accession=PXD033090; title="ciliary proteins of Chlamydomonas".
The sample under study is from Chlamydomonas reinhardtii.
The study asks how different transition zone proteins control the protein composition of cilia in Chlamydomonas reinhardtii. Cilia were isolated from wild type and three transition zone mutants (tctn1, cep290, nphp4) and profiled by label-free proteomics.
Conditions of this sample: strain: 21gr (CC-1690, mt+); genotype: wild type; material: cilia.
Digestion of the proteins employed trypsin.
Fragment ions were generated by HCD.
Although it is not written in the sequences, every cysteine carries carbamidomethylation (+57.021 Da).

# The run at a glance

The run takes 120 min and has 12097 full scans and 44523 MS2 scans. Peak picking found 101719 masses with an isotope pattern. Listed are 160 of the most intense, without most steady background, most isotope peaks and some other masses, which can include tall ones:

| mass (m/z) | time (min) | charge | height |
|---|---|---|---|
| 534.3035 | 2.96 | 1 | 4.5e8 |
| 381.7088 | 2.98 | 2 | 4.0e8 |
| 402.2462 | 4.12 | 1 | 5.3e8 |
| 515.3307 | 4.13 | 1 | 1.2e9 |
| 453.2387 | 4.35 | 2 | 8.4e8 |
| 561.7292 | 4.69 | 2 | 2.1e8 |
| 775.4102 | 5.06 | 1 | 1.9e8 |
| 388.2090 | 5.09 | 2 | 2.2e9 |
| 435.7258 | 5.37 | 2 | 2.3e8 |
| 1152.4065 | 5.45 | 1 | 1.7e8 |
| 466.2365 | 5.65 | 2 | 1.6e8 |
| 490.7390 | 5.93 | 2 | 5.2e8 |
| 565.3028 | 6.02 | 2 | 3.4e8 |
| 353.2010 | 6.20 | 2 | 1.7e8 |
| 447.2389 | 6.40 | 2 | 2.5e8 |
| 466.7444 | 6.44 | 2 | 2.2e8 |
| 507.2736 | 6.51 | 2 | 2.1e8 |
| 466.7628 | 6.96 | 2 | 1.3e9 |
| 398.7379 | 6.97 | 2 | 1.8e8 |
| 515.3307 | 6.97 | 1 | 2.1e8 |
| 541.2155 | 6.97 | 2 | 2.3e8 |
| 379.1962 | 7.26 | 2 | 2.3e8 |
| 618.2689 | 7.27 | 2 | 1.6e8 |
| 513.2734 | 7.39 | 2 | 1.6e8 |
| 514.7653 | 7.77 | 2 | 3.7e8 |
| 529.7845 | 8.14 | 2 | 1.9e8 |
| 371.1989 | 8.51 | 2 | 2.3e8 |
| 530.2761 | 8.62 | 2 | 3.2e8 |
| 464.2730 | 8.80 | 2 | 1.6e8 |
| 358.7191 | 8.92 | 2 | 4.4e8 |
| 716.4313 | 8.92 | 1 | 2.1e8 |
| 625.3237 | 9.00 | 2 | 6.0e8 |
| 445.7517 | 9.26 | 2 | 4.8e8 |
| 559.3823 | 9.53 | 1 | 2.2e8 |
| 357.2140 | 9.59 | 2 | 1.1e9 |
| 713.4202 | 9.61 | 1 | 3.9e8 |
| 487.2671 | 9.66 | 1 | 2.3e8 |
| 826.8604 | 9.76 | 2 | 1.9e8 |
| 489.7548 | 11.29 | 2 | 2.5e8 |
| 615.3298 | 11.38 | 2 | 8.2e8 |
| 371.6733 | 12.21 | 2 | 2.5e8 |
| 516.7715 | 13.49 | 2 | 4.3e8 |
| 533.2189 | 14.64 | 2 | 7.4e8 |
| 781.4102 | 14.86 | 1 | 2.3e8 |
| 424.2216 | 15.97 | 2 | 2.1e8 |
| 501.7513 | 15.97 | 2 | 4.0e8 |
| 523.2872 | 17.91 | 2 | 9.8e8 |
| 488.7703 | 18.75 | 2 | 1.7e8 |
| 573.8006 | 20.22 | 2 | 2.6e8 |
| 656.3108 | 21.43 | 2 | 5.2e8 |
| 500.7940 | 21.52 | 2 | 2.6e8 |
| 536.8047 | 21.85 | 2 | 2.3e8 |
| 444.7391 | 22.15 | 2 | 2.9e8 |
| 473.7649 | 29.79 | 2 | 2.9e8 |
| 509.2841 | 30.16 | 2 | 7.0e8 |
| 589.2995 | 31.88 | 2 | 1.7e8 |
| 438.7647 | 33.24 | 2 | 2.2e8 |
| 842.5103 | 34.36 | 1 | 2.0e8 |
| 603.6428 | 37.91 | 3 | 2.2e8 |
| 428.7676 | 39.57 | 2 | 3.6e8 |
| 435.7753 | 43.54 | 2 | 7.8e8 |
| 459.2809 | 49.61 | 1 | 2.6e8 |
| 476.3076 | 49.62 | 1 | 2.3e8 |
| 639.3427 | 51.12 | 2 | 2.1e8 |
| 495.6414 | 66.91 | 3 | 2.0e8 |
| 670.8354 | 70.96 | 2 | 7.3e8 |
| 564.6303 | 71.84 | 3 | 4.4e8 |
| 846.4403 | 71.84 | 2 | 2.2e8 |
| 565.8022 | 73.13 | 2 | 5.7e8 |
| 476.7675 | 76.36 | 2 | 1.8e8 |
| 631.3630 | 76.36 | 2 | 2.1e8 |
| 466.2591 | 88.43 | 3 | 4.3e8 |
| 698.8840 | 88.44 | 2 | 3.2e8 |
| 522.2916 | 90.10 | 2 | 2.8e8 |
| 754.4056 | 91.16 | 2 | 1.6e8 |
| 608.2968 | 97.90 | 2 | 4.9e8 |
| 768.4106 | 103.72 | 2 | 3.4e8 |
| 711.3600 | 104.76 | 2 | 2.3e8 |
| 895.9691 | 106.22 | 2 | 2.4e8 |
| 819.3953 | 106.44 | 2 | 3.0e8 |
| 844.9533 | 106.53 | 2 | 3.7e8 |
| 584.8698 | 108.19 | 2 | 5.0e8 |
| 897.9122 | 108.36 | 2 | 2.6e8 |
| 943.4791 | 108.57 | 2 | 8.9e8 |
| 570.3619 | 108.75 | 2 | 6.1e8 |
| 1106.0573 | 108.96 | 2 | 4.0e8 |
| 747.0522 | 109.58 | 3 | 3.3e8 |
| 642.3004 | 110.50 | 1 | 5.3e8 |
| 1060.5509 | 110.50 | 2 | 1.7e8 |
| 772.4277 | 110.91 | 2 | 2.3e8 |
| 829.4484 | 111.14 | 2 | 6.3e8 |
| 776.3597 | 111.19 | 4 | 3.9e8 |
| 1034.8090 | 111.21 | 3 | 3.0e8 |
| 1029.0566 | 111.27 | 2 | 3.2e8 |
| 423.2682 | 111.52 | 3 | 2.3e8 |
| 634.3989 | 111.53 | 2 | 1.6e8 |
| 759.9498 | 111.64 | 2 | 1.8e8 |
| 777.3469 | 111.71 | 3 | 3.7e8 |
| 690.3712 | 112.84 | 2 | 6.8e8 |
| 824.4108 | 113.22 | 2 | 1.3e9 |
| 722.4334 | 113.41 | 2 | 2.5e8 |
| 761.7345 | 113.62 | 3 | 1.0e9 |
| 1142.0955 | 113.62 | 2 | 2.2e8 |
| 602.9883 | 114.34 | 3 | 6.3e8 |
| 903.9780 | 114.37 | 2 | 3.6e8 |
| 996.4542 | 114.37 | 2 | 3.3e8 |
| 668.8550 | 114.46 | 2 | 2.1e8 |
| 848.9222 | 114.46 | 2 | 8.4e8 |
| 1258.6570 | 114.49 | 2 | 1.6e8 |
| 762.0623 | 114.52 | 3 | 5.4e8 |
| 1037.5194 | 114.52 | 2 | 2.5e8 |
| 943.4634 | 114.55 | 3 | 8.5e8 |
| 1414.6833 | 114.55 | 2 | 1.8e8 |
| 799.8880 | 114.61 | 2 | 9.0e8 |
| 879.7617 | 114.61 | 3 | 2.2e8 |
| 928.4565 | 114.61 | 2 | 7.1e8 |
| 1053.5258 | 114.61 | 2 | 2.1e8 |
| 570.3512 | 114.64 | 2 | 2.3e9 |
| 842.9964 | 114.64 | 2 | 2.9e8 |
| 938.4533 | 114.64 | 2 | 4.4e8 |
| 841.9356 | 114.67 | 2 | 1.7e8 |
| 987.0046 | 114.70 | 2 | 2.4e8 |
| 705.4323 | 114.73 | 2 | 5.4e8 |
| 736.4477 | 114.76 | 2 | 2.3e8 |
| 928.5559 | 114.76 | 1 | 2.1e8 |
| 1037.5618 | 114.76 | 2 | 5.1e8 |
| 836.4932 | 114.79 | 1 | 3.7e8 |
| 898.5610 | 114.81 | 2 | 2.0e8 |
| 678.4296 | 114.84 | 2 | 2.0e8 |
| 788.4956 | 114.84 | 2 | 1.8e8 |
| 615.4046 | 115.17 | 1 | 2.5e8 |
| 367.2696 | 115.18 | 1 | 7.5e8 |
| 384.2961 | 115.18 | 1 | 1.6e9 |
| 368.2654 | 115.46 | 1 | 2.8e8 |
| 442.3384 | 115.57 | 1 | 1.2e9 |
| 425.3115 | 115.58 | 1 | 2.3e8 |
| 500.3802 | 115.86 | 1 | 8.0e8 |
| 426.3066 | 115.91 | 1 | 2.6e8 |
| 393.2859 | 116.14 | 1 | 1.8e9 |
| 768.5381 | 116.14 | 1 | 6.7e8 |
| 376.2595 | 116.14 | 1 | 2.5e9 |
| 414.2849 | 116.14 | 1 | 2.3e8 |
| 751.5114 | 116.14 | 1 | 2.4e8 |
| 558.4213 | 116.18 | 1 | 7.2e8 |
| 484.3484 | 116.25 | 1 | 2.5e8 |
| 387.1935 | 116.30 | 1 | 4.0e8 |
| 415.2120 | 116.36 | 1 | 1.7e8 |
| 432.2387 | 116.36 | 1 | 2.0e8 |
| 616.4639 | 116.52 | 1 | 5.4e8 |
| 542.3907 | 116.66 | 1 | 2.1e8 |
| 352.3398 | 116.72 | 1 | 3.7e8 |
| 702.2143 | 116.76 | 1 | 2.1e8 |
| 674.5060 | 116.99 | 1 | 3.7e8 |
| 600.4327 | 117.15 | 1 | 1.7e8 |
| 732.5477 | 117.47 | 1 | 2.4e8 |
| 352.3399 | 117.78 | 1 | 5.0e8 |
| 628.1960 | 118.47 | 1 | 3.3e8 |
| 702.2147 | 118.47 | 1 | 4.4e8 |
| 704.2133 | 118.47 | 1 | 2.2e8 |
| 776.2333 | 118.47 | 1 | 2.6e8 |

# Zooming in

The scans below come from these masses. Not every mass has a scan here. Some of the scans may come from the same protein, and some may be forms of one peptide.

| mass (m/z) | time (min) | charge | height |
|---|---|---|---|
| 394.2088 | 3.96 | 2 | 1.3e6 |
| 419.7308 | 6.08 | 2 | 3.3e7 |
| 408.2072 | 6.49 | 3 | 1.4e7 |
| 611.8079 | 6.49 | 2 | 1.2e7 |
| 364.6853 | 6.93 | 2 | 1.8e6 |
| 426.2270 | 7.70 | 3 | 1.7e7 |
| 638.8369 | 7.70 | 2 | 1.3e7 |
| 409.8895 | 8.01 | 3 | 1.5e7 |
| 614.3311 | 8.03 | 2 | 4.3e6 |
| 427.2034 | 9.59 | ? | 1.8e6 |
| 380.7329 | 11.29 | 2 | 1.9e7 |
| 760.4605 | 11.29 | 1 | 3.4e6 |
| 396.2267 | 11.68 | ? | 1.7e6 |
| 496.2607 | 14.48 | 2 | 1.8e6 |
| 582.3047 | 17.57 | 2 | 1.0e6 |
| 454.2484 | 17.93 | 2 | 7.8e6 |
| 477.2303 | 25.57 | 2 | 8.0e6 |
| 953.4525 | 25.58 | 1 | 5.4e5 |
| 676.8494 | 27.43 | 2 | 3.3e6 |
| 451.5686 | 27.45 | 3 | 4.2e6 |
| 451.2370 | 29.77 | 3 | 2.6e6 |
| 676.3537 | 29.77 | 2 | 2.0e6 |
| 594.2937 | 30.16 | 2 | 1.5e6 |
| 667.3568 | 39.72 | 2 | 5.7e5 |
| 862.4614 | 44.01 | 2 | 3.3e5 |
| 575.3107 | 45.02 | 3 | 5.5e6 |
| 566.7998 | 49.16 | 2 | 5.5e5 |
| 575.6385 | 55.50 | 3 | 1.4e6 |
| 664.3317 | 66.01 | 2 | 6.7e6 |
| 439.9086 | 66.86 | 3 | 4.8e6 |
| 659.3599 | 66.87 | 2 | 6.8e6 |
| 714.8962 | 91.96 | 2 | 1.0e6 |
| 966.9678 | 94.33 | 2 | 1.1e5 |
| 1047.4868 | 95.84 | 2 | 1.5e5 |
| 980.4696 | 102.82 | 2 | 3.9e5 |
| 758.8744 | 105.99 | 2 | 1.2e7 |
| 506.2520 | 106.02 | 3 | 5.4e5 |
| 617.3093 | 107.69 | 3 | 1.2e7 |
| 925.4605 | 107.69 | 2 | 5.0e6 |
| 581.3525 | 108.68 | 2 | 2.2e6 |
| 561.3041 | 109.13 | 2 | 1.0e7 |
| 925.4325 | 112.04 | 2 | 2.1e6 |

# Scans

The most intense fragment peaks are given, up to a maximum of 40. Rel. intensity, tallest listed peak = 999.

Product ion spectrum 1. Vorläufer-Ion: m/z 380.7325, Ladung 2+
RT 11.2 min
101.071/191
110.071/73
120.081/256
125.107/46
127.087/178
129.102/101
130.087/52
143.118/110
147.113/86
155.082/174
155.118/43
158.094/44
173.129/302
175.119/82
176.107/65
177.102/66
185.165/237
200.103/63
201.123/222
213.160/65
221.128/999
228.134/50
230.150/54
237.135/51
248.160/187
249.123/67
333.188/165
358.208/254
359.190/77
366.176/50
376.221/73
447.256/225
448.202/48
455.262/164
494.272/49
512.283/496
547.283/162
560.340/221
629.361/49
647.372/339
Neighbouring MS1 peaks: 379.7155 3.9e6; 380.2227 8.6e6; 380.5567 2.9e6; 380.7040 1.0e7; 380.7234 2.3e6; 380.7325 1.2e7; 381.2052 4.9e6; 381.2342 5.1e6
Likeliest peptide: LSLAQTK
Posterior probability: 99%
Marked peaks: 647.37 [y6], 173.13 [a2], 358.21 [y3-H2O], 447.26 [y4], 201.12 [b2], 560.34 [y5], 101.07 [imm(Q)], 248.16 [y2], 129.10 [y1-H2O], 147.11 [y1], 359.19 [y3-NH3], 376.22 [y3], 230.15 [y2-H2O], 130.09 [y1-NH3], 629.36 [y6-H2O]

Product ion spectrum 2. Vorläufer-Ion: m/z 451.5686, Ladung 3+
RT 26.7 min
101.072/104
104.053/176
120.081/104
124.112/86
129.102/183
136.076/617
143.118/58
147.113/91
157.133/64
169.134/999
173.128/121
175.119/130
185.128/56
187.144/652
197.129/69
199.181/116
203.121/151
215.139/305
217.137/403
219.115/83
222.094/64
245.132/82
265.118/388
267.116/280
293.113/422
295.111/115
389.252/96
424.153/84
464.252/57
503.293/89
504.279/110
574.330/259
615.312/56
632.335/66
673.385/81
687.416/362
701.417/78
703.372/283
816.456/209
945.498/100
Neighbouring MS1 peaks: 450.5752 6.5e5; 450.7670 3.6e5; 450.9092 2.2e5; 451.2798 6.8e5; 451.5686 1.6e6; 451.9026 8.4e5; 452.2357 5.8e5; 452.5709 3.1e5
Likeliest peptide: LMYEIAQDNKK
Posterior probability: 99%
Marked peaks: 136.08 [imm(Y)], 217.14 [a2], 703.37 [y6], 816.46 [y7], 129.10 [y1-H2O], 104.05 [imm(M)], 504.28 [y4], 101.07 [imm(Q)], 945.50 [y8], 389.25 [y3], 147.11 [y1], 424.15 [int. MYE], 245.13 [b2], 632.34 [y5], 464.25 [y8-H2O^2+], 615.31 [y5-NH3]

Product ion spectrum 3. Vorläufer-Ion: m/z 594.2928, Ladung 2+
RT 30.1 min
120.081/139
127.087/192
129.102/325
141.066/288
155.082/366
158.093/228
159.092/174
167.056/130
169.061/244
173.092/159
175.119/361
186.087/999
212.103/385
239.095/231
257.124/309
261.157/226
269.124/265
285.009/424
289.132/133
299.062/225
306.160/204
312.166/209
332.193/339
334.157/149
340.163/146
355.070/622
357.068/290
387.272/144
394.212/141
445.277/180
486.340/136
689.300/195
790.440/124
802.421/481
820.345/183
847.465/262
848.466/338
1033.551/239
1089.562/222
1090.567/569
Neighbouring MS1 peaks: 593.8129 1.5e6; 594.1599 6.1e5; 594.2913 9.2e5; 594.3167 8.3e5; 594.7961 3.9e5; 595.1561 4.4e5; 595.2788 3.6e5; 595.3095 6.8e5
Likeliest peptide: ANAEGGGWLAGGK
Posterior probability: 99%
Marked peaks: 186.09 [b2], 802.42 [y9], 332.19 [y4], 129.10 [y1-H2O], 257.12 [b3], 169.06 [b2-NH3], 158.09 [a2], 261.16 [y3], 445.28 [y5], 159.09 [imm(W)]

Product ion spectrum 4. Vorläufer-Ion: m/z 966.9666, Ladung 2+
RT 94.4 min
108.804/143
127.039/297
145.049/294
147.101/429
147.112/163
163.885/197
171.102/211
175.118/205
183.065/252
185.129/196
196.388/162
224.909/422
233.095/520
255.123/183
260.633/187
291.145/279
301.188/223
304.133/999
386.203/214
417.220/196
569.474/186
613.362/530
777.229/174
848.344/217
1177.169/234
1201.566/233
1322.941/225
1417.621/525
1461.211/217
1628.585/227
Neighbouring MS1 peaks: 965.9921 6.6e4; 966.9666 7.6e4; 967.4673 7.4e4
Likeliest peptide: TMALVSEAGDDETPLQQK
Posterior probability: 90%
Marked peaks: 304.13 [b3], 613.36 [y5], 1417.62 [b14], 233.10 [b2], 1201.57 [y11], 386.20 [y3-NH3], 417.22 [b4], 147.11 [y1]

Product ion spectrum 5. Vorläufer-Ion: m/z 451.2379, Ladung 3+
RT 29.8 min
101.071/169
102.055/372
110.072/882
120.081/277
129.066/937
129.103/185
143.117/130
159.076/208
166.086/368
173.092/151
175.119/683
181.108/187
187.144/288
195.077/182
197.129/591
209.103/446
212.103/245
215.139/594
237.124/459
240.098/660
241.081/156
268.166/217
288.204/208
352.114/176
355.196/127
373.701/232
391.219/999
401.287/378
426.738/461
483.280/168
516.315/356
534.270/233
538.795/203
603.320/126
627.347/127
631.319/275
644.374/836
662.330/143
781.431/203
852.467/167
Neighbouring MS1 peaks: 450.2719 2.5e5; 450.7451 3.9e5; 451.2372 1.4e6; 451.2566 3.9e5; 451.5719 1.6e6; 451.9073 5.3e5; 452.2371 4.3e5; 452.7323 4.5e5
Likeliest peptide: EQELAHQDIIR
Posterior probability: 99%
Marked peaks: 391.22 [y6^2+], 110.07 [imm(H)], 644.37 [y5], 175.12 [y1], 240.10 [b2-H2O], 426.74 [y7^2+], 209.10 [int. AH], 401.29 [y3], 102.06 [a1], 516.32 [y4], 288.20 [y2], 538.80 [y9-H2O^2+], 781.43 [y6], 181.11 [int. AH-CO], 101.07 [imm(Q)], 483.28 [y8^2+], 852.47 [y7], 241.08 [b2-NH3], 627.35 [y5-NH3], 603.32 [y10-NH3^2+]

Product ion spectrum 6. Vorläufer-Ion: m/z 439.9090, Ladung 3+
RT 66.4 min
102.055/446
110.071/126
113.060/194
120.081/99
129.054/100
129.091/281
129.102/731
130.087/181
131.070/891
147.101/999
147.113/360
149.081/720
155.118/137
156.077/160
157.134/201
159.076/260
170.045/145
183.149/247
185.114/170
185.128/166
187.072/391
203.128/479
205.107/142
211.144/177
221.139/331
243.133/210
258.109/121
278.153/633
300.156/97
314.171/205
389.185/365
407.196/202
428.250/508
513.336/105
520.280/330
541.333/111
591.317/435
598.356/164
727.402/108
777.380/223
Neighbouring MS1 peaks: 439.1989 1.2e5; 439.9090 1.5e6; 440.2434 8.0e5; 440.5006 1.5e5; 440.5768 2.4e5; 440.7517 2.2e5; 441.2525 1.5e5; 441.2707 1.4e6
Likeliest peptide: KVEALGEALEMK
Posterior probability: 99%
Marked peaks: 129.10 [y1-H2O], 278.15 [y2], 428.25 [b4], 102.06 [imm(E)], 591.32 [y5], 389.19 [y3-H2O], 147.11 [y1], 520.28 [y4], 777.38 [y7], 314.17 [int. EAL], 407.20 [y3], 130.09 [y1-NH3], 211.14 [b2-NH3], 598.36 [b6], 258.11 [int. GEA], 541.33 [b5], 727.40 [b7], 513.34 [a5], 300.16 [int. VEA]

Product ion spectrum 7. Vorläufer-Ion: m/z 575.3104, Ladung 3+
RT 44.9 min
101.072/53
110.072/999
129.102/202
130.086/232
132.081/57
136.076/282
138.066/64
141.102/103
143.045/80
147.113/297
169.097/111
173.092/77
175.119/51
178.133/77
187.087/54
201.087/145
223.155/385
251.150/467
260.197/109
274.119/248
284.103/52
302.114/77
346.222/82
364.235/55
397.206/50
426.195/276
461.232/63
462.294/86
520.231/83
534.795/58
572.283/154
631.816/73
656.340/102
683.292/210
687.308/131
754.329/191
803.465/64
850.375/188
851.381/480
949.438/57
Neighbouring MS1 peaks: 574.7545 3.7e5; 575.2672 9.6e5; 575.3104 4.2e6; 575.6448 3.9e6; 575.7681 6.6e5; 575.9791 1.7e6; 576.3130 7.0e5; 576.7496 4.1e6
Likeliest peptide: HLLYEHQNNITTLK
Posterior probability: 99%
Marked peaks: 110.07 [imm(H)], 251.15 [b2], 223.16 [a2], 147.11 [y1], 136.08 [imm(Y)], 130.09 [y1-NH3], 129.10 [y1-H2O], 260.20 [y2], 656.34 [b5], 462.29 [y4], 346.22 [b3-H2O], 631.82 [b10^2+], 803.47 [y7], 461.23 [b7^2+], 534.80 [y9^2+], 364.24 [b3], 101.07 [imm(Q)], 397.21 [b6^2+]

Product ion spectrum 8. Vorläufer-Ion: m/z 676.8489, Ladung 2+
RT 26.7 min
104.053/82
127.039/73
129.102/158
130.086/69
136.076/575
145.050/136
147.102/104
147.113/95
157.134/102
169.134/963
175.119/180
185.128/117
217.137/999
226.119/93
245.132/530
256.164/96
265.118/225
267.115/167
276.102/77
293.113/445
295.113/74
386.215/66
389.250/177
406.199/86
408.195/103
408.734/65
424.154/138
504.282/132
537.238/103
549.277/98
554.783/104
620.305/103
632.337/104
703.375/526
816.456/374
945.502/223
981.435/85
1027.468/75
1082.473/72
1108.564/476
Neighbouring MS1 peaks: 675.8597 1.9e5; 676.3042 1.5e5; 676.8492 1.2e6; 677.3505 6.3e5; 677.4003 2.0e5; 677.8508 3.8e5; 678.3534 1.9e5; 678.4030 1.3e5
The same neutral mass as scan 2, at another charge and at about the same time. Recurring here: scan 2's b2, y1, y3, y4, y5, y6, y7 and y8.
Likeliest peptide: LMYEIAQDNKK
Posterior probability: 99%
Marked peaks: 217.14 [a2], 136.08 [imm(Y)], 245.13 [b2], 703.38 [y6], 1108.56 [y9], 293.11 [int. YE], 816.46 [y7], 265.12 [int. YE-CO], 945.50 [y8], 389.25 [y3], 267.12 [int. MY-CO], 129.10 [y1-H2O], 424.15 [int. MYE], 504.28 [y4], 185.13 [int. IA], 554.78 [y9^2+], 632.34 [y5], 620.31 [y10^2+], 408.20 [b3], 537.24 [b4], 157.13 [int. IA-CO], 147.11 [y1], 406.20 [int. YEI], 104.05 [imm(M)], 295.11 [int. MY], 130.09 [y1-NH3], 408.73 [y7^2+]

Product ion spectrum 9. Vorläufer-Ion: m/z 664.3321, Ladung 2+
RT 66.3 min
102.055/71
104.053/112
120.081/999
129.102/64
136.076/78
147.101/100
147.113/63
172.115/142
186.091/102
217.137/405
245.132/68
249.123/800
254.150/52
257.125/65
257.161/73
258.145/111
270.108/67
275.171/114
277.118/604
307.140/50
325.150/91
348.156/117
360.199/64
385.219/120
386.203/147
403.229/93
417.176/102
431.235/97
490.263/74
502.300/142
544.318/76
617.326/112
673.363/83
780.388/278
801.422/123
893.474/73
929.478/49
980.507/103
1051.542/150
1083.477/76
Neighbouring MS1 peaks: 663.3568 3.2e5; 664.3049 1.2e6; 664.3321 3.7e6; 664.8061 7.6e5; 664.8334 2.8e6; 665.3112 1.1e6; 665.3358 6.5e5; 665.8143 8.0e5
Likeliest peptide: FEASIYDVQQK
Posterior probability: 99%
Marked peaks: 120.08 [imm(F)], 249.12 [a2], 277.12 [b2], 780.39 [y6], 1051.54 [y9], 386.20 [y3-NH3], 502.30 [y4], 385.22 [y3-H2O], 348.16 [b3], 275.17 [y2], 617.33 [y5], 258.15 [y2-NH3], 980.51 [y8], 417.18 [b4-H2O], 403.23 [y3], 136.08 [imm(Y)], 893.47 [y7], 257.16 [y2-H2O], 102.06 [imm(E)], 257.13 [int. QQ], 129.10 [y1-H2O], 147.11 [y1]

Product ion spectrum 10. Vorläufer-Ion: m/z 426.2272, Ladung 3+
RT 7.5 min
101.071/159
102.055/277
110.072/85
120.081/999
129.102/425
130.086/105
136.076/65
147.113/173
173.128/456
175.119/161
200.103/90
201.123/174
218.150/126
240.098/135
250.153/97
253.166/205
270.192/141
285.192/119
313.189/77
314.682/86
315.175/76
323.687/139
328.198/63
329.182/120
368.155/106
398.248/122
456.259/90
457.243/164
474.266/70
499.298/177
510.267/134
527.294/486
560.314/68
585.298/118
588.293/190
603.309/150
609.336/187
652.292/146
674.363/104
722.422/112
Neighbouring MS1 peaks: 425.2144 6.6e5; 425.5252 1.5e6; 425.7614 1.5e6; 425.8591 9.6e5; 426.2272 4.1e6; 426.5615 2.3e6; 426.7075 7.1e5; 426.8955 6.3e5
Likeliest peptide: LRQEFEQQAK
Posterior probability: 99%
Marked peaks: 120.08 [imm(F)], 527.29 [b4], 129.10 [y1-H2O], 102.06 [imm(E)], 253.17 [b2-NH3], 499.30 [a4], 201.12 [y2-NH3], 147.11 [y1], 457.24 [y4-NH3], 101.07 [imm(Q)], 603.31 [y5], 270.19 [b2], 510.27 [b4-NH3], 218.15 [y2], 398.25 [b3], 329.18 [y3-NH3], 585.30 [y5-H2O], 130.09 [y1-NH3], 674.36 [b5], 456.26 [y4-H2O], 200.10 [int. QA], 474.27 [y4], 328.20 [y3-H2O]

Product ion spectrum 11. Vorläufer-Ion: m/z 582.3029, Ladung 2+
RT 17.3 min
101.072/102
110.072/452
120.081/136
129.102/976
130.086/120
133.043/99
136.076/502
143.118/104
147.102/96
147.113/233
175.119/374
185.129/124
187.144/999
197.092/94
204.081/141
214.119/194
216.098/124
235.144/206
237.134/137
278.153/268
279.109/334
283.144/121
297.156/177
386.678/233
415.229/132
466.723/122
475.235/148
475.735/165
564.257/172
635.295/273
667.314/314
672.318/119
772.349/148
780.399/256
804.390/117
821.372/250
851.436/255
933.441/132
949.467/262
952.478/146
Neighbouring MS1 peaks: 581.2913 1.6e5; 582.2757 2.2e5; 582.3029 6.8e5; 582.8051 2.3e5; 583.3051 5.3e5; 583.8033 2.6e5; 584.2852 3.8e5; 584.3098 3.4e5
Likeliest peptide: TLKEDVAEMK
Posterior probability: 90%
Marked peaks: 187.14 [a2], 129.10 [y1-H2O], 278.15 [y2], 949.47 [y8], 821.37 [y7], 147.11 [y1], 475.74 [y8^2+ M+1], 475.24 [y8^2+], 466.72 [y8-NH3^2+], 130.09 [y1-NH3]

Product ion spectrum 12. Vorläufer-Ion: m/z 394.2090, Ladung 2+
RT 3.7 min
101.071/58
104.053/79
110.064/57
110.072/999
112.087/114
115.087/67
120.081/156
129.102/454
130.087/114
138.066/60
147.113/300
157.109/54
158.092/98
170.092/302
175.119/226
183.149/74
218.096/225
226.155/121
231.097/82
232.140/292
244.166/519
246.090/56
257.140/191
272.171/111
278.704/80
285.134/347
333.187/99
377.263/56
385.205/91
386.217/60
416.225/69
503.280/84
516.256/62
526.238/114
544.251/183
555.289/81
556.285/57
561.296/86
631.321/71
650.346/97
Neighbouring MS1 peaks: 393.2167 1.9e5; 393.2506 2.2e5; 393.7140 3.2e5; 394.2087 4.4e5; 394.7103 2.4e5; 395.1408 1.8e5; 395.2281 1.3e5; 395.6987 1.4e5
Likeliest peptide: HFSTAPK
Posterior probability: 99%
Marked peaks: 110.07 [imm(H)], 244.17 [y2], 129.10 [y1-H2O], 285.13 [b2], 147.11 [y1], 257.14 [a2], 544.25 [b5], 120.08 [imm(F)], 226.16 [y2-H2O], 130.09 [y1-NH3], 526.24 [b5-H2O], 650.35 [y6], 385.21 [p-H2O^2+], 503.28 [y5], 516.26 [a5]

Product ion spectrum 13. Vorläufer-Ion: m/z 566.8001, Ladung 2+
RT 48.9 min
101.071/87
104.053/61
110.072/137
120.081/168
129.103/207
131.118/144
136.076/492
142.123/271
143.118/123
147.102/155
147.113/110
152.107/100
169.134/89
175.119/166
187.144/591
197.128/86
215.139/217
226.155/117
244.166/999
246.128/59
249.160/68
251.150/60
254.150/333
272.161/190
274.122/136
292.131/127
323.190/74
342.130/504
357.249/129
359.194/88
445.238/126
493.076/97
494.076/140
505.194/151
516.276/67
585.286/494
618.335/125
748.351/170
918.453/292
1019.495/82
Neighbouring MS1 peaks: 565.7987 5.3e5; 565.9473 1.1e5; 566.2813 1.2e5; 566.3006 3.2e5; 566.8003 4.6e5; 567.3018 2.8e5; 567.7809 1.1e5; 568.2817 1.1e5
Likeliest peptide: LTGLYPEDPK
Posterior probability: 99%
Marked peaks: 244.17 [y2], 187.14 [a2], 342.13 [int. PED], 585.29 [y5], 136.08 [imm(Y)], 254.15 [b3-H2O], 918.45 [y8], 215.14 [b2], 129.10 [y1-H2O], 272.16 [b3], 748.35 [y6], 505.19 [int. YPED], 226.16 [y2-H2O], 147.11 [y1], 359.19 [y3], 197.13 [b2-H2O], 1019.50 [y9]

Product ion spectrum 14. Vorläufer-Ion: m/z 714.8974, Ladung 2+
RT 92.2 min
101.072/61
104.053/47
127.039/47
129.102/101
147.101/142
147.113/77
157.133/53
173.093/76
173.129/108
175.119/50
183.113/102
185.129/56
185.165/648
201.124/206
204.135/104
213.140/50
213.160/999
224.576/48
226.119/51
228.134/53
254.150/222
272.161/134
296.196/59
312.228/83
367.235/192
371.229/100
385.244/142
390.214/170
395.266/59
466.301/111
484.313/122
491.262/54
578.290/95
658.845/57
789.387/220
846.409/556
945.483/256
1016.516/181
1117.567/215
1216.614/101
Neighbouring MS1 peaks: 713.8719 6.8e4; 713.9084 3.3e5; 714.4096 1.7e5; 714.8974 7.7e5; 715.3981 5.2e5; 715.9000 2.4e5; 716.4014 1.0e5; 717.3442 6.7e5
Likeliest peptide: VLVTAVGPNSTWGK
Posterior probability: 99%
Marked peaks: 213.16 [b2], 185.17 [a2], 846.41 [y8], 945.48 [y9], 254.15 [int. VGP], 789.39 [y7], 1117.57 [y11], 201.12 [int. VT], 1016.52 [y10], 390.21 [y3], 385.24 [int. LVTA], 272.16 [int. VTA], 484.31 [b5], 466.30 [b5-H2O], 173.13 [int. VT-CO], 204.14 [y2], 183.11 [int. VT-H2O], 129.10 [y1-H2O], 371.23 [int. VTAV], 578.29 [y5], 312.23 [b3], 147.11 [y1], 173.09 [int. TA], 395.27 [b4-H2O], 491.26 [y4], 228.13 [int. AVG]

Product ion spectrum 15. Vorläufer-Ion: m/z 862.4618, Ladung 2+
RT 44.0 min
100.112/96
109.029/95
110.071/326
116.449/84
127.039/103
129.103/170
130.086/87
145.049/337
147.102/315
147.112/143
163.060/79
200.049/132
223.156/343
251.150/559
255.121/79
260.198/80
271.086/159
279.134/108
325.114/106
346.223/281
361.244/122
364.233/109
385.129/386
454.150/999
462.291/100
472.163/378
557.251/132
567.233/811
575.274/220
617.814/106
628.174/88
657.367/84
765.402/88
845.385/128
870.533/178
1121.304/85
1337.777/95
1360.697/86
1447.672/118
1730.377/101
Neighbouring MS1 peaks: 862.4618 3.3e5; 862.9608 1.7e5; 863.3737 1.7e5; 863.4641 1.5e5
Same neutral mass as scan 7, in a different charge state. Shared peaks include that scan's b2, b3, y1, y2 and y4.
Likeliest peptide: HLLYEHQNNITTLK
Posterior probability: 99%
Marked peaks: 251.15 [b2], 223.16 [a2], 110.07 [imm(H)], 346.22 [b3-H2O], 575.27 [b9^2+], 129.10 [y1-H2O], 147.11 [y1], 361.24 [y3], 364.23 [b3], 462.29 [y4], 130.09 [y1-NH3], 260.20 [y2]

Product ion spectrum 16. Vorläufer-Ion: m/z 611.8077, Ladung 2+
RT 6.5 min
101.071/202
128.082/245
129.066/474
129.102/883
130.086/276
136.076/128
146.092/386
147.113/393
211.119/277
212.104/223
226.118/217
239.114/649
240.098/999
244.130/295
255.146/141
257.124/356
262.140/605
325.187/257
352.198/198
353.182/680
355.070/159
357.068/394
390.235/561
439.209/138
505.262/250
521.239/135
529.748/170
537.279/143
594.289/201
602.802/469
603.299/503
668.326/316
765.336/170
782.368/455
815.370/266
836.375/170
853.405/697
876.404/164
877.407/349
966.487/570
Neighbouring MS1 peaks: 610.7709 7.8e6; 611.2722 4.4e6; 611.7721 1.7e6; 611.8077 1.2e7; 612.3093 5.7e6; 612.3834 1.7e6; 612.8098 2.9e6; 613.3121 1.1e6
Likeliest peptide: QQLANYDKDK
Posterior probability: 99%
Marked peaks: 240.10 [b2-NH3], 129.10 [y1-H2O], 853.41 [y7], 353.18 [b3-NH3], 239.11 [b2-H2O], 262.14 [y2], 966.49 [y8], 390.24 [y3], 603.30 [p-NH3^2+], 602.80 [p-H2O^2+], 782.37 [y6], 147.11 [y1], 257.12 [b2], 668.33 [y5], 244.13 [y2-H2O], 130.09 [y1-NH3], 815.37 [b7-H2O], 505.26 [y4], 101.07 [a1], 352.20 [b3-H2O], 765.34 [y6-NH3], 529.75 [b9-H2O^2+], 836.38 [y7-NH3], 537.28 [b5-H2O], 521.24 [int. NYDK], 136.08 [imm(Y)]

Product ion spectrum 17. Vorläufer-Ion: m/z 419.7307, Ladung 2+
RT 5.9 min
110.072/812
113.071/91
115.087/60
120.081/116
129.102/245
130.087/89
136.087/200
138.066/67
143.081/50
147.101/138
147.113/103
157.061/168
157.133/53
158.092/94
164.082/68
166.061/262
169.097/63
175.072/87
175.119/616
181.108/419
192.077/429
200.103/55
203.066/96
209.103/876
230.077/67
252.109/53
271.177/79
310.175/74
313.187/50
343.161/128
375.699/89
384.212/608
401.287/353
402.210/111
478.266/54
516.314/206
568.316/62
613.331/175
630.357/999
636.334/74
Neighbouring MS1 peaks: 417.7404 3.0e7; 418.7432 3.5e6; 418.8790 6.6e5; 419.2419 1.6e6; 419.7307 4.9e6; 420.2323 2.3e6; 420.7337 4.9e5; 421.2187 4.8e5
Likeliest peptide: AHNDLIR
Posterior probability: 99%
Marked peaks: 630.36 [y5], 209.10 [b2], 110.07 [imm(H)], 175.12 [y1], 384.21 [y6^2+], 181.11 [a2], 401.29 [y3], 516.31 [y4], 613.33 [y5-NH3], 343.16 [int. NDL], 158.09 [y1-NH3], 375.70 [y6-NH3^2+], 271.18 [y2-NH3], 230.08 [int. ND], 252.11 [int. HN]

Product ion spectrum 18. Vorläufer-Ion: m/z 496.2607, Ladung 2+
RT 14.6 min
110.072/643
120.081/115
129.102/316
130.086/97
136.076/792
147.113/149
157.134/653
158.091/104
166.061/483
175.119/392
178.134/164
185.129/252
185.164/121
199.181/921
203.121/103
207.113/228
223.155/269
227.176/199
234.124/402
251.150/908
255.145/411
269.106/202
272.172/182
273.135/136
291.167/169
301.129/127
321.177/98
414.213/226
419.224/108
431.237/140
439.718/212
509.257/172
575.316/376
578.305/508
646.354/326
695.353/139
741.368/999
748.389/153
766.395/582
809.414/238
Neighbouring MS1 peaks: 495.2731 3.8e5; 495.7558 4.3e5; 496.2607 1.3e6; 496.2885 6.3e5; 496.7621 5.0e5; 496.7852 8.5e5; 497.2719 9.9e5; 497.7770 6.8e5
Likeliest peptide: LHYFAGAGR
Posterior probability: 99%
Marked peaks: 741.37 [y7], 251.15 [b2], 136.08 [imm(Y)], 110.07 [imm(H)], 578.31 [y6], 175.12 [y1], 223.16 [a2], 414.21 [b3], 439.72 [y8^2+], 431.24 [y5], 273.14 [int. HY-CO], 301.13 [int. HY], 120.08 [imm(F)], 158.09 [y1-NH3]
Another precursor seems to contribute: LIASVSTSSK/2 at m/z 496.79, with 147.11 [y1], 227.18 [b2], 321.18 [y3], 509.26 [y5], 695.35 [y7], 766.40 [y8]

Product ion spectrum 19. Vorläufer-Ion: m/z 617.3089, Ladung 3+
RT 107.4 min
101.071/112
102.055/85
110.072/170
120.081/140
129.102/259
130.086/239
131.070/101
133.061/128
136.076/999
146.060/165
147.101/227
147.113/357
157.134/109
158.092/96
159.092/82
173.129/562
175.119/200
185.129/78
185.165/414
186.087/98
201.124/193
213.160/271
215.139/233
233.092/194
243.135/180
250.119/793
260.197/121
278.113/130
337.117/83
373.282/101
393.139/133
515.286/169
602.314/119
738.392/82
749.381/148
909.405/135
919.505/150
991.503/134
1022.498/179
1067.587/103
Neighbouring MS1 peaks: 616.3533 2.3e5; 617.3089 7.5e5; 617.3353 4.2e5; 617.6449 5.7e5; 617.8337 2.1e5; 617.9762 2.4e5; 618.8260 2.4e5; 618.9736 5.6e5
Likeliest peptide: NYYNDITHNNLDLIK
Posterior probability: 90%
Marked peaks: 136.08 [imm(Y)], 250.12 [a2], 147.11 [y1], 129.10 [y1-H2O], 130.09 [y1-NH3], 110.07 [imm(H)], 393.14 [int. YND], 278.11 [b2], 260.20 [y2], 1067.59 [y9], 373.28 [y3]

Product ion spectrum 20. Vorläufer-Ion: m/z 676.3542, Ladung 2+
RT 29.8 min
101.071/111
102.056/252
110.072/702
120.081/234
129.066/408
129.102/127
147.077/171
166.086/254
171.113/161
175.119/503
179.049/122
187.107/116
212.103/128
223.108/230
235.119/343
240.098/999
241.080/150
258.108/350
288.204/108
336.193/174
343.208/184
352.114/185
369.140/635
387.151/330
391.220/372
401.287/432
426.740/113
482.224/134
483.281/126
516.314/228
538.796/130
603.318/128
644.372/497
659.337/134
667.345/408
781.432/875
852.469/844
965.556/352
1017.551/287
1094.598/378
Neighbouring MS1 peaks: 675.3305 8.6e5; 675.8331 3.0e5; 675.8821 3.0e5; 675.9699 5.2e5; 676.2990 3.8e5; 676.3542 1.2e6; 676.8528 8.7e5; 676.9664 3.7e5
Same neutral mass as scan 5, at another charge and at about the same time. Recurring here: scan 5's y3, y4, y5, y6, y6^2+, y7, y7^2+ and y8^2+.
Likeliest peptide: EQELAHQDIIR
Posterior probability: 99%
Marked peaks: 240.10 [b2-H2O], 781.43 [y6], 852.47 [y7], 110.07 [imm(H)], 369.14 [b3-H2O], 175.12 [y1], 644.37 [y5], 401.29 [y3], 667.35 [p-H2O^2+], 1094.60 [y9], 391.22 [y6^2+], 965.56 [y8], 258.11 [b2], 387.15 [b3], 102.06 [a1], 516.31 [y4], 241.08 [b2-NH3], 482.22 [b4-H2O], 538.80 [y9-H2O^2+], 603.32 [y10-NH3^2+], 483.28 [y8^2+], 426.74 [y7^2+], 101.07 [imm(Q)], 288.20 [y2]

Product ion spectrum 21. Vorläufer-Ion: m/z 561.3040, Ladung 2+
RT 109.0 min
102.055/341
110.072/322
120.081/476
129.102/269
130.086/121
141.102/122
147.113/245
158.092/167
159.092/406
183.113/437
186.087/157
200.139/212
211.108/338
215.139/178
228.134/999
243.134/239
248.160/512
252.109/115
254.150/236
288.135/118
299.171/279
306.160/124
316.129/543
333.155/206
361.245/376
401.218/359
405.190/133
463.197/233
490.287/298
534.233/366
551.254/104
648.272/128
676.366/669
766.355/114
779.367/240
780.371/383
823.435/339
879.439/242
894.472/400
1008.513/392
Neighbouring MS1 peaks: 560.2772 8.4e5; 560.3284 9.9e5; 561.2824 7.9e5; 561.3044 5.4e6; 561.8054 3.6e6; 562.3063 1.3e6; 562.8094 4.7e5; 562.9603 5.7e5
Likeliest peptide: INAFWEITK
Posterior probability: 99%
Marked peaks: 228.13 [b2], 676.37 [y5], 316.13 [int. WE], 248.16 [y2], 120.08 [imm(F)], 159.09 [imm(W)], 894.47 [y7], 1008.51 [y8], 361.25 [y3], 534.23 [int. AFWE], 102.06 [imm(E)], 823.44 [y6], 211.11 [b2-NH3], 490.29 [y4], 299.17 [b3], 129.10 [y1-H2O], 147.11 [y1], 243.13 [int. EI], 463.20 [int. FWE], 200.14 [a2], 333.16 [int. NAF], 215.14 [int. IT], 158.09 [int. NA-CO], 186.09 [int. NA], 405.19 [int. AFW], 130.09 [y1-NH3], 288.14 [int. WE-CO]

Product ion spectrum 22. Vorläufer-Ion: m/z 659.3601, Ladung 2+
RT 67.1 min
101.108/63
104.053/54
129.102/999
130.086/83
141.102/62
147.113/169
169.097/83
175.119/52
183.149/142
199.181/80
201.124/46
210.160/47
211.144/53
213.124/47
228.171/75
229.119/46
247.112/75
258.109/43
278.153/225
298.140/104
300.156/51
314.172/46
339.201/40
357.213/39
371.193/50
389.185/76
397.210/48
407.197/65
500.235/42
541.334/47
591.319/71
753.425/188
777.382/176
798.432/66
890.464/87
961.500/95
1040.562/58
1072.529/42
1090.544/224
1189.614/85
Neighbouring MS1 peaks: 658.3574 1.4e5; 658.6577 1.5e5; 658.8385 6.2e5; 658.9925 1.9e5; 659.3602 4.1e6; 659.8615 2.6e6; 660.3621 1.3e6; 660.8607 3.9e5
Same neutral mass as scan 6, in a different charge state. Recurring here: scan 6's b5, y1, y2, y3, y5 and y7.
Likeliest peptide: KVEALGEALEMK
Posterior probability: 99%
Marked peaks: 129.10 [y1-H2O], 278.15 [y2], 1090.54 [y10], 777.38 [y7], 147.11 [y1], 961.50 [y9], 890.46 [y8], 1189.61 [y11], 130.09 [y1-NH3], 389.19 [y3-H2O], 228.17 [b2], 591.32 [y5], 798.43 [b8], 407.20 [y3], 101.11 [a1], 1040.56 [b10], 104.05 [imm(M)], 211.14 [b2-NH3], 300.16 [int. VEA], 371.19 [int. EALG], 210.16 [b2-H2O], 541.33 [b5], 229.12 [int. VE], 314.17 [int. EAL], 201.12 [int. VE-CO], 258.11 [int. GEA], 1072.53 [y10-H2O], 339.20 [b3-H2O], 357.21 [b3]

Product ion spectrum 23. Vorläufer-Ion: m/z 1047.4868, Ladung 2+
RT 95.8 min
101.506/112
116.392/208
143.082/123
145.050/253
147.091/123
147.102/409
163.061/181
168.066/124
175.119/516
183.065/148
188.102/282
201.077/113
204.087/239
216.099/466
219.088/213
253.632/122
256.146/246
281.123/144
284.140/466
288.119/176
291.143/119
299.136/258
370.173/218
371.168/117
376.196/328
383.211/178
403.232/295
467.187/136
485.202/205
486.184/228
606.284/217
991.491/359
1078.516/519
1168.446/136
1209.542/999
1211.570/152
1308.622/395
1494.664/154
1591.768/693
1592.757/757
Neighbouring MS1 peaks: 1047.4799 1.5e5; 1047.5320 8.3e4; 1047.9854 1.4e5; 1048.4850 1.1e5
Likeliest peptide: NTTADPWVMSGTQVTEGSGR
Posterior probability: 90%
Marked peaks: 1209.54 [y12], 1591.77 [y15], 1078.52 [y11], 175.12 [y1], 216.10 [b2], 284.14 [int. PW], 1308.62 [y13], 991.49 [y10], 376.20 [y4], 188.10 [a2], 299.14 [b3-H2O], 256.15 [int. PW-CO], 486.18 [b5-NH3], 370.17 [b4-H2O], 606.28 [y6], 485.20 [b5-H2O], 383.21 [int. PWV], 288.12 [int. TAD]

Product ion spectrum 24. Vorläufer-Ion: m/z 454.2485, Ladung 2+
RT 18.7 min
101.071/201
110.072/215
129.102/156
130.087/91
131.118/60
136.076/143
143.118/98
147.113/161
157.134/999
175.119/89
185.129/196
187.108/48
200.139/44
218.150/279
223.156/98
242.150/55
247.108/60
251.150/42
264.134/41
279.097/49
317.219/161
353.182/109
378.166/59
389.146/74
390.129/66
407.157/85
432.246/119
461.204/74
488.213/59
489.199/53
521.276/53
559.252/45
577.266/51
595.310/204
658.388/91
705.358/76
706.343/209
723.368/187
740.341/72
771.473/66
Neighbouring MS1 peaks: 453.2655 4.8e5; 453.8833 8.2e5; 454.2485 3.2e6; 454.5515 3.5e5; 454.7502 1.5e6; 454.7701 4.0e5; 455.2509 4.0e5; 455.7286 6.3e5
Likeliest peptide: ALQYDVAK
Posterior probability: 99%
Marked peaks: 157.13 [a2], 218.15 [y2], 706.34 [y6-NH3], 595.31 [y5], 101.07 [imm(Q)], 185.13 [b2], 723.37 [y6], 317.22 [y3], 147.11 [y1], 129.10 [y1-H2O], 136.08 [imm(Y)], 432.25 [y4], 353.18 [y6-H2O^2+], 130.09 [y1-NH3], 407.16 [int. QYD], 705.36 [y6-H2O], 378.17 [int. YDV], 242.15 [int. LQ], 279.10 [int. YD], 200.14 [y2-H2O]

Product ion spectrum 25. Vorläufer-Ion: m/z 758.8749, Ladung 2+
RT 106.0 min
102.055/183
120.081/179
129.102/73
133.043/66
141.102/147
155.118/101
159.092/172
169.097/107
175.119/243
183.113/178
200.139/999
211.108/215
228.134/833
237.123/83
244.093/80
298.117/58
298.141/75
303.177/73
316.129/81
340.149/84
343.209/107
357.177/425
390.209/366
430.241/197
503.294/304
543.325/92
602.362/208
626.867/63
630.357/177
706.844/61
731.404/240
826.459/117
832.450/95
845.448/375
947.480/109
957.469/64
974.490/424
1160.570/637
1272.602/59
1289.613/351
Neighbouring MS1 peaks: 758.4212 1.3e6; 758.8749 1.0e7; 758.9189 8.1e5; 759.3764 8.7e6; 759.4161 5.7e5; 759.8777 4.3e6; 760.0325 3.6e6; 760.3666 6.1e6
Likeliest peptide: NLEWENEVLSQR
Posterior probability: 99%
Marked peaks: 200.14 [a2], 228.13 [b2], 1160.57 [y9], 357.18 [b3], 974.49 [y8], 845.45 [y7], 390.21 [y3], 1289.61 [y10], 503.29 [y4], 175.12 [y1], 731.40 [y6], 211.11 [b2-NH3], 602.36 [y5], 102.06 [imm(E)], 159.09 [imm(W)], 340.15 [b3-NH3], 316.13 [int. EW], 244.09 [int. EN], 303.18 [y2], 957.47 [y8-NH3], 298.12 [int. EW-H2O]

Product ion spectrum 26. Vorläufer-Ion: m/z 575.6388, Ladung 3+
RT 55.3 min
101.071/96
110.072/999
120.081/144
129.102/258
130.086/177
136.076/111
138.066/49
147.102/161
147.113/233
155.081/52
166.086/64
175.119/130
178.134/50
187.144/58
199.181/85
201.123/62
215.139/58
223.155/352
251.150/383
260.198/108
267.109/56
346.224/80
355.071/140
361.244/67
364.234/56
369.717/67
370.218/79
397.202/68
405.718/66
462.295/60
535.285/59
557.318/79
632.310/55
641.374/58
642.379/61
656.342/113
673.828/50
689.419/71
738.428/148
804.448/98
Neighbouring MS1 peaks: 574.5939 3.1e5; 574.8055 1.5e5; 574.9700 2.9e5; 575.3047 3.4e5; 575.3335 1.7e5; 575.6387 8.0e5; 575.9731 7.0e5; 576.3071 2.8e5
Relative to scan 7, this peptide measures about 0.99 Da heavier. The peaks in common include scan 7's b2, b3, b5, b6^2+, y1, y2 and y4. Moved by the same mass, divided by the ion's charge: that scan's b10^2+ to 632.31, y7 to 804.45, y9^2+ to 535.29.
Likeliest peptide: HLLYEHQN(+0.98)NITTLK
Posterior probability: 95%
Marked peaks: 110.07 [imm(H)], 251.15 [b2], 223.16 [a2], 129.10 [y1-H2O], 147.11 [y1], 130.09 [y1-NH3], 656.34 [b5], 136.08 [imm(Y)], 260.20 [y2], 804.45 [y7], 101.07 [imm(Q)], 346.22 [b3-H2O], 689.42 [y6], 397.20 [b6^2+], 361.24 [y3], 462.30 [y4], 535.29 [y9^2+], 187.14 [int. IT-CO], 215.14 [int. IT], 267.11 [int. EH], 364.23 [b3], 632.31 [b10^2+], 673.83 [b11-H2O^2+]

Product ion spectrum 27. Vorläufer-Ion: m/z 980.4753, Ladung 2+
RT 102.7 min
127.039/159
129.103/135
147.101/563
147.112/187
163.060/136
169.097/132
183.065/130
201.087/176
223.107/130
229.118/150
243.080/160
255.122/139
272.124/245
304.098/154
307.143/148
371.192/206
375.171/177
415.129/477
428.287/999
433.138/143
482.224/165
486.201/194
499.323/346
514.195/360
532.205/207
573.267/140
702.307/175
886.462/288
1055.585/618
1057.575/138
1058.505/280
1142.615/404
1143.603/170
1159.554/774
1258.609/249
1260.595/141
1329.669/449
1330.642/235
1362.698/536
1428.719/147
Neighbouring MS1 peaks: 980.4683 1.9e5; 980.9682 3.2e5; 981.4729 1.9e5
Likeliest peptide: EMGDVVAVTGDGTNDAPALK
Posterior probability: 99%
Marked peaks: 428.29 [y4], 1159.55 [y12], 415.13 [b4-H2O], 1329.67 [y14], 514.20 [b5-H2O], 499.32 [y5], 886.46 [y9], 1058.51 [y11], 1258.61 [y13], 272.12 [int. GDV], 532.21 [b5], 371.19 [int. GDVV], 147.11 [y1], 702.31 [b7], 243.08 [b2-H2O], 1428.72 [y15], 433.14 [b4], 129.10 [y1-H2O], 169.10 [int. AP]

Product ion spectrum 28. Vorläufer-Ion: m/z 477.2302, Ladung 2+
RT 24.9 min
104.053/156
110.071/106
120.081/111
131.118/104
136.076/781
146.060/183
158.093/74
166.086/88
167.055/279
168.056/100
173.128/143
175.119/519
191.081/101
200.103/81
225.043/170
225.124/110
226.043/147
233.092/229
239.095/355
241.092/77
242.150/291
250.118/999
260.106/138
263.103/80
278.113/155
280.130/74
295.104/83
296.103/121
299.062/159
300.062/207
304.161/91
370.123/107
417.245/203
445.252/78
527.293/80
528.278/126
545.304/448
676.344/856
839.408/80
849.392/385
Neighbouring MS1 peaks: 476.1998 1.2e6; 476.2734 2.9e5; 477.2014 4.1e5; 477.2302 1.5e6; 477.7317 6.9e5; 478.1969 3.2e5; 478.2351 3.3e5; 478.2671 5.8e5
Likeliest peptide: NYMQLER
Posterior probability: 99%
Marked peaks: 250.12 [a2], 676.34 [y5], 136.08 [imm(Y)], 175.12 [y1], 545.30 [y4], 242.15 [int. QL], 417.25 [y3], 104.05 [imm(M)], 278.11 [b2], 260.11 [b2-H2O], 528.28 [y4-NH3], 304.16 [y2], 527.29 [y4-H2O], 839.41 [y6], 158.09 [y1-NH3]

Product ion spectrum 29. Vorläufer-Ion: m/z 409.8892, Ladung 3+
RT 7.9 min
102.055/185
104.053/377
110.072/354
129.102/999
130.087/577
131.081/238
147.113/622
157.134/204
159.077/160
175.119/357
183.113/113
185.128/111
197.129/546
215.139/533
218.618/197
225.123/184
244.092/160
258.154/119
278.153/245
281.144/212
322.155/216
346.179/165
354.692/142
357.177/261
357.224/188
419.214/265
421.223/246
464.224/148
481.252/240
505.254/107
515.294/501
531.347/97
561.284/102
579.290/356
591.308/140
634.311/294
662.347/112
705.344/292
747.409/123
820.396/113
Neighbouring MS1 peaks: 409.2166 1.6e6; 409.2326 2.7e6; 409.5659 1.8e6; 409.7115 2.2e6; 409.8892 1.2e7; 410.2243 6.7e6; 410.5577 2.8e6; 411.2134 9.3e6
Likeliest peptide: KNTHINELMK
Posterior probability: 99%
Marked peaks: 129.10 [y1-H2O], 147.11 [y1], 130.09 [y1-NH3], 104.05 [imm(M)], 110.07 [imm(H)], 419.21 [b7^2+], 357.18 [int. INE], 278.15 [y2], 481.25 [b4], 102.06 [imm(E)], 346.18 [b6-NH3^2+], 464.22 [b4-NH3], 354.69 [b6^2+], 747.41 [y6], 820.40 [b7-NH3]

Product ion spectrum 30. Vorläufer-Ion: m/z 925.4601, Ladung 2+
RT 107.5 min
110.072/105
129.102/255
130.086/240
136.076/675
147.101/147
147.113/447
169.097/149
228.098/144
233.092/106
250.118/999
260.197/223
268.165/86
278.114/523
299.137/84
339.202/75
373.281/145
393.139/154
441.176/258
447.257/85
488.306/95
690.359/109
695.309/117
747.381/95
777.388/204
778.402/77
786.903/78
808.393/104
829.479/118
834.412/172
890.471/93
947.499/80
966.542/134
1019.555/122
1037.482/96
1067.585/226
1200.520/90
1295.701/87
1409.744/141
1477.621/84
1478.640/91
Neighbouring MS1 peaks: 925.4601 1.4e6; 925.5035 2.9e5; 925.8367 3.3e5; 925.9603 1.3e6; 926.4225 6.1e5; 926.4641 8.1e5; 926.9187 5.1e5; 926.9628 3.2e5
The same neutral mass as scan 19, at another charge and at about the same time. Recurring here: scan 19's b2, y1, y2, y3 and y9.
Likeliest peptide: NYYNDITHNNLDLIK
Posterior probability: 99%
Marked peaks: 250.12 [a2], 136.08 [imm(Y)], 278.11 [b2], 147.11 [y1], 441.18 [b3], 129.10 [y1-H2O], 130.09 [y1-NH3], 1067.59 [y9], 260.20 [y2], 393.14 [int. YND], 373.28 [y3], 1409.74 [y12], 966.54 [y8], 829.48 [y7], 110.07 [imm(H)], 488.31 [y4], 1295.70 [y11], 1477.62 [b12], 786.90 [y13^2+]

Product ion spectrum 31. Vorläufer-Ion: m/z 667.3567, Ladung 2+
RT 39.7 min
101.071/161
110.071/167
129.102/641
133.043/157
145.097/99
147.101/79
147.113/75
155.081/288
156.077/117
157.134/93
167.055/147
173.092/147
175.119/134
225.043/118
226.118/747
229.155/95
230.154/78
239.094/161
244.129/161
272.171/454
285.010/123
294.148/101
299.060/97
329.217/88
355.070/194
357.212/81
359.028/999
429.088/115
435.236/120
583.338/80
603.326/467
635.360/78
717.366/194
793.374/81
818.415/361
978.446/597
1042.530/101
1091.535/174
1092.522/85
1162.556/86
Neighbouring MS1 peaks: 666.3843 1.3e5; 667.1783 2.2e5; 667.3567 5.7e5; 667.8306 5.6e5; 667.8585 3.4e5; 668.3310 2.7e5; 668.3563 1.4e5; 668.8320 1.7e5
Relative to scan 22, the neutral mass is about 15.99 Da heavier. Shared peaks include that scan's b3 and y1. Shifted by that mass: scan 22's y2 to 294.15, y7 to 793.37.
Likeliest peptide: KVEALGEALEM(+15.99)K
Posterior probability: 90%
Marked peaks: 129.10 [y1-H2O], 294.15 [y2], 329.22 [a3], 357.21 [b3], 793.37 [y7], 635.36 [p-CH4SO^2+], 147.11 [y1]
Another precursor seems to contribute: ATALCTNPAYPR/2 at m/z 667.83, with 173.09 [b2], 175.12 [y1], 244.13 [b3], 272.17 [y2], 435.24 [y3], 603.33 [y5], 717.37 [y6], 818.42 [y7], 978.45 [y8], 1091.54 [y9]

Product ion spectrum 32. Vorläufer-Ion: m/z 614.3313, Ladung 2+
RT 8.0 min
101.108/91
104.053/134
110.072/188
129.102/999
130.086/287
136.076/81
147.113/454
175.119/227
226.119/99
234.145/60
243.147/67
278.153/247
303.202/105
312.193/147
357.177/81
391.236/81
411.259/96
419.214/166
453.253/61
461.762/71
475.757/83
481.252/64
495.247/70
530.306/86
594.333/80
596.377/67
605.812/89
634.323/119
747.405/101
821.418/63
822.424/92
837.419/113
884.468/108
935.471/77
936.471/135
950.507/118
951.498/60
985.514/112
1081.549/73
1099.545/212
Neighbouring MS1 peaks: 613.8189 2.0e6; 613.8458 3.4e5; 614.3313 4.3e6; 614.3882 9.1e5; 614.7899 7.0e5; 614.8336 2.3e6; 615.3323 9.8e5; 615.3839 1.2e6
Same neutral mass as scan 29, at another charge and at about the same time. Shared peaks include that scan's b4, b7^2+, y1, y2 and y6.
Likeliest peptide: KNTHINELMK
Posterior probability: 99%
Marked peaks: 129.10 [y1-H2O], 147.11 [y1], 130.09 [y1-NH3], 278.15 [y2], 1099.55 [y9], 110.07 [imm(H)], 419.21 [b7^2+], 104.05 [imm(M)], 634.32 [y5], 950.51 [b8], 837.42 [b7], 985.51 [y8], 884.47 [y7], 747.41 [y6], 226.12 [b2-NH3], 101.11 [a1], 605.81 [p-NH3^2+], 475.76 [b8^2+], 391.24 [y3], 357.18 [int. INE], 594.33 [b5], 1081.55 [b9], 243.15 [b2], 481.25 [b4]

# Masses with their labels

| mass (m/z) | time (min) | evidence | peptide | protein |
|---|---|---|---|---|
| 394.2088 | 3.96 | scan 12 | HFSTAPK | Calcium-transporting ATPase (A0A2K3DDM4) |
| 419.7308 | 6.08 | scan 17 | AHNDLIR | DRC4 |
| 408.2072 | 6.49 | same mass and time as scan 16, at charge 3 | QQLANYDKDK | DRC4 |
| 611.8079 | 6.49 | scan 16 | QQLANYDKDK | DRC4 |
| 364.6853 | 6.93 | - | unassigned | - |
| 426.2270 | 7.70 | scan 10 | LRQEFEQQAK | DRC4 |
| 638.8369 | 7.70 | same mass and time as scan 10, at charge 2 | LRQEFEQQAK | DRC4 |
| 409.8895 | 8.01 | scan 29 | KNTHINELMK | DRC4 |
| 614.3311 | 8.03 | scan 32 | KNTHINELMK | DRC4 |
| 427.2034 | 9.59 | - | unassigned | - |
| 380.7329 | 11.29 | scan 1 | LSLAQTK | DRC4 |
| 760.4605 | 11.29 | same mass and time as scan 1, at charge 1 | LSLAQTK | DRC4 |
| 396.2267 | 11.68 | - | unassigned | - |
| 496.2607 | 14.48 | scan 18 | LHYFAGAGR | Uncharacterized protein (A8JBB4) |
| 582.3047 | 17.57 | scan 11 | TLKEDVAEMK | DRC4 |
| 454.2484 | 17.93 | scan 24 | ALQYDVAK | DRC4 |
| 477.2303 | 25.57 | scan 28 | NYMQLER | DRC4 |
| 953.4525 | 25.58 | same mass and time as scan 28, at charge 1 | NYMQLER | DRC4 |
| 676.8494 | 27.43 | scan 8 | LMYEIAQDNKK | DRC4 |
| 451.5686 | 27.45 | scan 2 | LMYEIAQDNKK | DRC4 |
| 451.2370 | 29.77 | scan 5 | EQELAHQDIIR | DRC4 |
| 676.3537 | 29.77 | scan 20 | EQELAHQDIIR | DRC4 |
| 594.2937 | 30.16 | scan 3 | ANAEGGGWLAGGK | Uncharacterized protein (A8JBB4) |
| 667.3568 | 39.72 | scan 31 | KVEALGEALEM(+15.99)K | DRC4 |
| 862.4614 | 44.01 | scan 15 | HLLYEHQNNITTLK | DRC4 |
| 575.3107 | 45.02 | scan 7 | HLLYEHQNNITTLK | DRC4 |
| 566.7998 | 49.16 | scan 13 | LTGLYPEDPK | Uncharacterized protein (A8JBB4) |
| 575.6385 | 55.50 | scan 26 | HLLYEHQN(+0.98)NITTLK | DRC4 |
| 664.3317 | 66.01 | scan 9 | FEASIYDVQQK | DRC4 |
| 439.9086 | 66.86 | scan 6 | KVEALGEALEMK | DRC4 |
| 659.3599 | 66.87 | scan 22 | KVEALGEALEMK | DRC4 |
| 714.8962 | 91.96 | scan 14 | VLVTAVGPNSTWGK | Calcium-transporting ATPase (A0A2K3DDM4) |
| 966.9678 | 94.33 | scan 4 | TMALVSEAGDDETPLQQK | Calcium-transporting ATPase (A0A2K3DDM4) |
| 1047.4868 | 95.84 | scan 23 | NTTADPWVMSGTQVTEGSGR | Calcium-transporting ATPase (A0A2K3DDM4) |
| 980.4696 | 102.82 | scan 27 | EMGDVVAVTGDGTNDAPALK | Calcium-transporting ATPase (A0A2K3DDM4) |
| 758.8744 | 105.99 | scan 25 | NLEWENEVLSQR | DRC4 |
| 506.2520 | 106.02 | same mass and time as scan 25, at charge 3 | NLEWENEVLSQR | DRC4 |
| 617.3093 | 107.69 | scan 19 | NYYNDITHNNLDLIK | DRC4 |
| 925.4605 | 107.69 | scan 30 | NYYNDITHNNLDLIK | DRC4 |
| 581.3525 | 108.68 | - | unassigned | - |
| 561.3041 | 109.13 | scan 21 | INAFWEITK | DRC4 |
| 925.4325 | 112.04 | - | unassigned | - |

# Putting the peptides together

- Scans 1, 2, 5, 6, 7, 8, 9, 10, 11, 15, 16, 17, 19, 20, 21, 22, 24, 25, 26, 28, 29, 30, 31 and 32: 16 peptides of Dynein regulatory complex subunit 4 (DRC4, Q7XJ96). These scans cover residues 49-55, 58-66, 103-116, 150-160, 173-182, 214-223, 234-258, 267-277, 294-310, 322-333, 348-358, 369-380, 418-425 and 429-435 of its 471 residues.
- Scans 3, 13 and 18: 3 peptides of Uncharacterized protein (CHLRE_16g682725v5, A8JBB4). These scans cover residues 5-13, 74-83 and 139-151 of its 217 residues.
- Scans 4, 12, 14, 23 and 27: 5 peptides of Calcium-transporting ATPase (CHLRE_09g388850v5, A0A2K3DDM4). These scans cover residues 229-280, 404-410 and 705-724 of its 1168 residues.